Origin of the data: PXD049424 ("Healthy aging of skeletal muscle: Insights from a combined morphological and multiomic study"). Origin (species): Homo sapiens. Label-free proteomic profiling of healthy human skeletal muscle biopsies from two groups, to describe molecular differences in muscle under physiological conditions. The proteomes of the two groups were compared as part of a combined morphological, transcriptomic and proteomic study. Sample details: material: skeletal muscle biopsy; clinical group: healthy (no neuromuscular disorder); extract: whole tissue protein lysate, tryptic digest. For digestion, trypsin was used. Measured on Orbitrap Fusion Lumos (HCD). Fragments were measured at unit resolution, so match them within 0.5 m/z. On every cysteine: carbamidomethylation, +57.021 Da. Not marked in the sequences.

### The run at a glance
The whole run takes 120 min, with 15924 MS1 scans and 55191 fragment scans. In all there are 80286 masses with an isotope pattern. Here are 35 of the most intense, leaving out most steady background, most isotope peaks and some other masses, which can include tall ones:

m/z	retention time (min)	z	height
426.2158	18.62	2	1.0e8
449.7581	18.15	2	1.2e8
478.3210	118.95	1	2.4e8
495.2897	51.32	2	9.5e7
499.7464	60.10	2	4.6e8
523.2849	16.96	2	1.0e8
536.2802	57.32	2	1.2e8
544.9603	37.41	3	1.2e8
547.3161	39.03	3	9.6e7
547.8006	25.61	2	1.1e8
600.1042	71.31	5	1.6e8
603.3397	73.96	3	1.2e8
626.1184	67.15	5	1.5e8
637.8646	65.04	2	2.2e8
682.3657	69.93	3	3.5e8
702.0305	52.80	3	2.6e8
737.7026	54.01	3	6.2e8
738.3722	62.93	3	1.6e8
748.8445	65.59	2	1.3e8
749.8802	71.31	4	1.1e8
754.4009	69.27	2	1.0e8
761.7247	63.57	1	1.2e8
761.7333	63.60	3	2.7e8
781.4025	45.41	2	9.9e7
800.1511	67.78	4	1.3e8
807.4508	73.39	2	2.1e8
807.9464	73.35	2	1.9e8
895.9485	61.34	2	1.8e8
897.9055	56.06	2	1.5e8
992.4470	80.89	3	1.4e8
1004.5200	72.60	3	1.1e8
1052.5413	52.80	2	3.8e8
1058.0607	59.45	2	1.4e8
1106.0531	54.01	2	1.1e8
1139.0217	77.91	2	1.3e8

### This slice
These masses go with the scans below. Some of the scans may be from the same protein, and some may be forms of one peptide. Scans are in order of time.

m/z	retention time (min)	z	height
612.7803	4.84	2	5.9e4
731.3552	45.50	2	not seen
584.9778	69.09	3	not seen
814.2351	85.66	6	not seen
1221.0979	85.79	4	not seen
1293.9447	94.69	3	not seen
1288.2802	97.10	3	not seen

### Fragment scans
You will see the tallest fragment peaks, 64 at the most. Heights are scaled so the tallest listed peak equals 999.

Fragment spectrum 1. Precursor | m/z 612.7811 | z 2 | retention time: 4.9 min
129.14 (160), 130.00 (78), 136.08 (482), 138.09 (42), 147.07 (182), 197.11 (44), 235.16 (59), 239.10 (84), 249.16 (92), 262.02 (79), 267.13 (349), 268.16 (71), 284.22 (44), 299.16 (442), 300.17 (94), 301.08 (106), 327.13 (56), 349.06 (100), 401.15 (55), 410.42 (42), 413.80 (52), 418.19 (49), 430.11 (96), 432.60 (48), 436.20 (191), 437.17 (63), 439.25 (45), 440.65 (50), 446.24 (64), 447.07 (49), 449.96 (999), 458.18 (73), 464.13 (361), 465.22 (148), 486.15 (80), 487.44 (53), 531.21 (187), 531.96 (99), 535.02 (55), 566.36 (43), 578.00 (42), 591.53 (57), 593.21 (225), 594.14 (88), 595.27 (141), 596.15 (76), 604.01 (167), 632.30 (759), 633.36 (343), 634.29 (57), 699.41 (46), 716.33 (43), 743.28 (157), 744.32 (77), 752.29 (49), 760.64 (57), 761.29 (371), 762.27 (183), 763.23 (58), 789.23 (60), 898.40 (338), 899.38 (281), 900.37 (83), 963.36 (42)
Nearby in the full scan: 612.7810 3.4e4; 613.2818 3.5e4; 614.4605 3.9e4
Matches:
1. YYHEPVSSDK, confident, 99%
From: Calsequestrin-2 (CASQ2, O14958)
Matched peaks: 129.14 y1-H2O, 147.07 y1, 262.02 y2, 299.16 a2, 327.13 b2, 349.06 y3, 418.19 y4-H2O, 436.20 y4 or a3, 446.24 b3-H2O, 449.96 y8^2, 464.13 b3, 465.22 b3+i, 531.21 y9^2, 593.21 b4, 594.14 b4+i, 604.01 precursor-H2O^2, 632.30 y6, 633.36 y6+i, 743.28 y7-H2O, 761.29 y7, 762.27 y7+i, 789.23 b6, 898.40 y8, 963.36 b8

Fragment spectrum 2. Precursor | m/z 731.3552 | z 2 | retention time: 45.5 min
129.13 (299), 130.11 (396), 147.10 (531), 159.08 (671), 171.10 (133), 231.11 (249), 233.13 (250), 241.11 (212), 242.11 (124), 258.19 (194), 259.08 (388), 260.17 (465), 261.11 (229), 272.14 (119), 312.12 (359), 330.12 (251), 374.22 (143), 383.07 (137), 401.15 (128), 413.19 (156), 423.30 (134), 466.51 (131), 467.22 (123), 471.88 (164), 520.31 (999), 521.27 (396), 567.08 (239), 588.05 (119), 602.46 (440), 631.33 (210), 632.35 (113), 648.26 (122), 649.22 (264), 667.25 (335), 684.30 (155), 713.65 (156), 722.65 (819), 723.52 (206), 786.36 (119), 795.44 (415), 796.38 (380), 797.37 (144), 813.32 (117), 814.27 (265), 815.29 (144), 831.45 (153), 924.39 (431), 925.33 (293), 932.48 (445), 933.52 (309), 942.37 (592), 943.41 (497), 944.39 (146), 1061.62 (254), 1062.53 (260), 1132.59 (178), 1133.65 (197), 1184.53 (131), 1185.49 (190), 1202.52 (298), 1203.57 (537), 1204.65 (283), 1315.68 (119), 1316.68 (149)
Matches:
1. EEAAEHFQPYIK, confident, 99%
From: Calsequestrin-2 (CASQ2, O14958)
Matched peaks: 129.13 y1-H2O, 130.11 y1-NH3, 147.10 y1, 231.11 a2, 241.11 b2-H2O, 259.08 b2, 260.17 y2, 312.12 b3-H2O, 330.12 b3, 383.07 b4-H2O, 401.15 b4, 423.30 y3, 471.88 b8^2, 520.31 y4, 521.27 y4+i, 602.46 y10^2, 631.33 y5-NH3, 632.35 y5-NH3+i, 648.26 y5, 649.22 b6-H2O, 667.25 b6, 722.65 precursor-H2O^2, 786.36 a7, 795.44 y6, 814.27 b7, 815.29 b7+i, 924.39 b8-H2O, 932.48 y7, 933.52 y7+i, 942.37 b8, 1061.62 y8, 1132.59 y9, 1184.53 b10-H2O, 1185.49 b10-NH3, 1202.52 b10, 1203.57 y10, 1204.65 y10+i, 1315.68 b11

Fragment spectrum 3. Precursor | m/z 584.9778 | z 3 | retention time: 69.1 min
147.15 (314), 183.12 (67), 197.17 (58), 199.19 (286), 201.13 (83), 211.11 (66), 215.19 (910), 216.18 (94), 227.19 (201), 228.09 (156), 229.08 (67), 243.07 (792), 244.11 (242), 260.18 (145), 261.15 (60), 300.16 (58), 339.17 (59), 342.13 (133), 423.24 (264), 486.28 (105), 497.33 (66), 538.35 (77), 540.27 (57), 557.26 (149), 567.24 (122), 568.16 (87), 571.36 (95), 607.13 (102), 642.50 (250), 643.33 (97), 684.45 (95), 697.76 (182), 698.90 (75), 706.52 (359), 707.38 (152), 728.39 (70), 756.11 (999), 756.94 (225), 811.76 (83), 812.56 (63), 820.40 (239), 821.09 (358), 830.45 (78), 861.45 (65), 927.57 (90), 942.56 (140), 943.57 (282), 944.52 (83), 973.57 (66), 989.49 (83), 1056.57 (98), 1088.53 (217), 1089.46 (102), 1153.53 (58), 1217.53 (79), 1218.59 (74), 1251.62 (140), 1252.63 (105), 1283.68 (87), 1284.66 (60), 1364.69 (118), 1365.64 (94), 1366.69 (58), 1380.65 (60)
Matches:
1. LEVQAFERIEDYIK, confident, 99%
From: Calsequestrin-2 (CASQ2, O14958)
Matched peaks: 147.15 y1, 215.19 a2, 243.07 b2, 260.18 y2, 342.13 b3, 423.24 y3, 538.35 y4, 607.13 y9^2, 642.50 y10^2, 706.52 y11^2, 756.11 y12^2, 820.40 y13^2, 973.57 b8, 1283.68 y10, 1284.66 y10+i

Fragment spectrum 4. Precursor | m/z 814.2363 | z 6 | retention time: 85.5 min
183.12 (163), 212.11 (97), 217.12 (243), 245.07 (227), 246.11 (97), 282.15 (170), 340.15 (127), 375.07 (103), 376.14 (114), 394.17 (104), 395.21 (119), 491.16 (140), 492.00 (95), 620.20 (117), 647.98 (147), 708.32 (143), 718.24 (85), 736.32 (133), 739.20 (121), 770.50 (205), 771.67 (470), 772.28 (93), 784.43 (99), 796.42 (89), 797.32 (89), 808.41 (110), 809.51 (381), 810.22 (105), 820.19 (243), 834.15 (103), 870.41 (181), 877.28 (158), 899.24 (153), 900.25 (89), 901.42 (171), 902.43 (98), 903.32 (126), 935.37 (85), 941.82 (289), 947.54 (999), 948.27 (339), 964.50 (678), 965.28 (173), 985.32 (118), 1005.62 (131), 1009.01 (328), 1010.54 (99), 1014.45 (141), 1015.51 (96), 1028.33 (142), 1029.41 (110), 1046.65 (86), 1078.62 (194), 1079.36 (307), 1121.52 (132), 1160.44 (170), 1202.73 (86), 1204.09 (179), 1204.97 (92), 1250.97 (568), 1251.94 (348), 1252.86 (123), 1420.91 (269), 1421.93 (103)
Matches:
1. MNEVDFYEPFMDEPIAIPNKPYTEEELVEFVKEHQRPTLR, probable, 90%
From: Calsequestrin-2 (CASQ2, O14958)
Matched peaks: 375.07 b3, 708.32 a6, 718.24 b6-H2O, 736.32 b6, 770.50 y6, 820.19 y13^2, 899.24 b7, 900.25 b7+i, 947.54 y23^3, 1005.62 y16^2, 1009.01 y25^3, 1028.33 b8, 1029.41 b8+i, 1250.97 y20^2

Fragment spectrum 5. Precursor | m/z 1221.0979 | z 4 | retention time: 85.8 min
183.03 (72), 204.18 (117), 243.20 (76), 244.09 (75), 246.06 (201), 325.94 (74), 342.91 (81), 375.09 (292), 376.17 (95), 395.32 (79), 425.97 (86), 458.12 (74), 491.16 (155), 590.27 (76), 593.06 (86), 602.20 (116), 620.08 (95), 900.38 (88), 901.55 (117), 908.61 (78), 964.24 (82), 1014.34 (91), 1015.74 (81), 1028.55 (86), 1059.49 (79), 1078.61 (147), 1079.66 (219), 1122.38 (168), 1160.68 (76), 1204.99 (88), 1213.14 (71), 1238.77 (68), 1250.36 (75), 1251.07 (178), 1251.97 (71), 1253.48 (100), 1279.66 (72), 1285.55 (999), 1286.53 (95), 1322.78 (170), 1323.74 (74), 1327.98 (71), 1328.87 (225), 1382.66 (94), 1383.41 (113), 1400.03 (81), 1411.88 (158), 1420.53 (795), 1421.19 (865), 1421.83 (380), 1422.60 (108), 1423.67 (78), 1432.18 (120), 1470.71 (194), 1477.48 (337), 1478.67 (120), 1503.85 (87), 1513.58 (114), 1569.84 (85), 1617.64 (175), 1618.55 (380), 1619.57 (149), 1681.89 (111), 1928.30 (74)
Matches:
1. MNEVDFYEPFMDEPIAIPNKPYTEEELVEFVKEHQ(deam)RPTLR, possible, 40%
2. MNEVDFYEPFMDEPIAIPNKPYTEEELVEFVKEHQRPTLR via the M+1 peak, possible, 40%
3. anything else, unlikely, 20%
From: Calsequestrin-2 (CASQ2, O14958), if the peptide is right
Matched peaks for the first candidate: 246.06 b2, 375.09 b3, 376.17 b3+i, 908.61 y7, 1028.55 b8, 1251.07 y20^2, 1285.55 y32^3, 1382.66 y34^3, 1411.88 y11, 1421.19 y23^2, 1477.48 y24^2, 1503.85 y25-H2O^2, 1617.64 y27^2

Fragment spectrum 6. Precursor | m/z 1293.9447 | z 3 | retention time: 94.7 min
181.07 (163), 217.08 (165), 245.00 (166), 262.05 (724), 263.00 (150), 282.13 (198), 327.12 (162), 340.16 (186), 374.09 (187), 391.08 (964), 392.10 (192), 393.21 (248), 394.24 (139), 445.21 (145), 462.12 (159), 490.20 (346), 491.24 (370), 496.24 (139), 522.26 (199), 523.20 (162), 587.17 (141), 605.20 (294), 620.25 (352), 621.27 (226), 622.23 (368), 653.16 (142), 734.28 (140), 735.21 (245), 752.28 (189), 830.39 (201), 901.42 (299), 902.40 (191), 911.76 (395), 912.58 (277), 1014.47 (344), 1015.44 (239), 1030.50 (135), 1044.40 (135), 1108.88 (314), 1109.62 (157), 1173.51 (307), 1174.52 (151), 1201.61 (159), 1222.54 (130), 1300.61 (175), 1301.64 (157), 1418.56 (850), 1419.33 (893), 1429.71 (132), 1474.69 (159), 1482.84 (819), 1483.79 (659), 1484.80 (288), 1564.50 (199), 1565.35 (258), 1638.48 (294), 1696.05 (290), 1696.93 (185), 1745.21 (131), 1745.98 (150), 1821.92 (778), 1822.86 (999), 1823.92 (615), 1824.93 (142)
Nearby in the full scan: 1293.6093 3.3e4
Matches:
1. M(ox)NEVDFYEPFMDEPIAIPNKPYTEEELVEFVK via the M+1 peak, possible, 55%
2. M(ox)NEVDFYEPFMDEPIAIPN(deam)KPYTEEELVEFVK, unlikely, 25%
3. anything else, unlikely, 20%
From: Calsequestrin-2 (CASQ2, O14958), if the peptide is right
Matched peaks for the first candidate: 245.00 b2-NH3, 262.05 b2, 374.09 b3-NH3, 391.08 b3, 392.10 b3+i, 393.21 y3, 490.20 b4, 522.26 y4, 587.17 b5-H2O, 605.20 b5, 734.28 b6-H2O or y6, 735.21 b6-NH3, 752.28 b6, 911.76 y15^2, 1044.40 b8, 1108.88 y19^2, 1173.51 y20^2, 1222.54 y10, 1418.56 y24^2, 1482.84 y25^2 or y12, 1564.50 y26^2 or b26-H2O^2, 1745.21 y29^2, 1821.92 y15, 1822.86 y15+i

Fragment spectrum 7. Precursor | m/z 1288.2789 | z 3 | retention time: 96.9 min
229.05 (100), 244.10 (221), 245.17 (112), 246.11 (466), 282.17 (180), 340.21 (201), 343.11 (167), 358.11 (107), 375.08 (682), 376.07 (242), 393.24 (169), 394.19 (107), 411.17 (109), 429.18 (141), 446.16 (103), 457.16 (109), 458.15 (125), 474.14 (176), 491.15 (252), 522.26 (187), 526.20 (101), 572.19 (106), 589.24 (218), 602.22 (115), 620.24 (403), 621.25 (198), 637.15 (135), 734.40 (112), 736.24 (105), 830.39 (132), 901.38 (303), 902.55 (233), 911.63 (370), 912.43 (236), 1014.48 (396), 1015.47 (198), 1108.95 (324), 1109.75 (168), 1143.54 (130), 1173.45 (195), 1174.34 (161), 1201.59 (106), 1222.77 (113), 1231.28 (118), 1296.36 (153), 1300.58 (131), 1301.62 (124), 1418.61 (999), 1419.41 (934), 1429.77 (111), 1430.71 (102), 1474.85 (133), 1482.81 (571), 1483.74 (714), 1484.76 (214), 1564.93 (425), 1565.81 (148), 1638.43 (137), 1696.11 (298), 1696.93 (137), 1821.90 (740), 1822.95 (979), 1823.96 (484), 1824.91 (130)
Matches:
1. MNEVDFYEPFMDEPIAIPNKPYTEEELVEFVK, confident, 99%
From: Calsequestrin-2 (CASQ2, O14958)
Matched peaks: 229.05 b2-NH3 or y2-NH3, 246.11 b2 or y2, 358.11 b3-NH3, 375.08 b3, 376.07 b3+i, 393.24 y3, 446.16 a4, 457.16 b4-NH3, 474.14 b4, 522.26 y4, 572.19 b5-NH3, 589.24 b5, 734.40 y6, 736.24 b6, 911.63 y15^2, 1108.95 y19^2, 1173.45 y20^2, 1296.36 y22^2, 1418.61 y24^2, 1482.81 y12 or y25^2, 1821.90 y15, 1822.95 y15+i

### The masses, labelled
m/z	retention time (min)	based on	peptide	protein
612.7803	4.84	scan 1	YYHEPVSSDK	CASQ2
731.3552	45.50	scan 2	EEAAEHFQPYIK	CASQ2
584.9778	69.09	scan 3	LEVQAFERIEDYIK	CASQ2
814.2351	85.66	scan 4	MNEVDFYEPFMDEPIAIPNKPYTEEELVEFVKEHQRPTLR	CASQ2
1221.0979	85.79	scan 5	MNEVDFYEPFMDEPIAIPNKPYTEEELVEFVKEHQ(deam)RPTLR (only a guess)	CASQ2, if the peptide is right
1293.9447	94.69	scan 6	M(ox)NEVDFYEPFMDEPIAIPNKPYTEEELVEFVK via the M+1 peak (uncertain)	CASQ2, if the peptide is right
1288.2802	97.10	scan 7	MNEVDFYEPFMDEPIAIPNKPYTEEELVEFVK	CASQ2

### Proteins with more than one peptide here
- Scans 1, 2, 3, 4 and 7: 5 peptides of Calsequestrin-2 (CASQ2, O14958). These scans cover residues 55-64, 153-166, 183-194 and 211-250 of its 399 residues. Scans 5 and 6 may belong here too.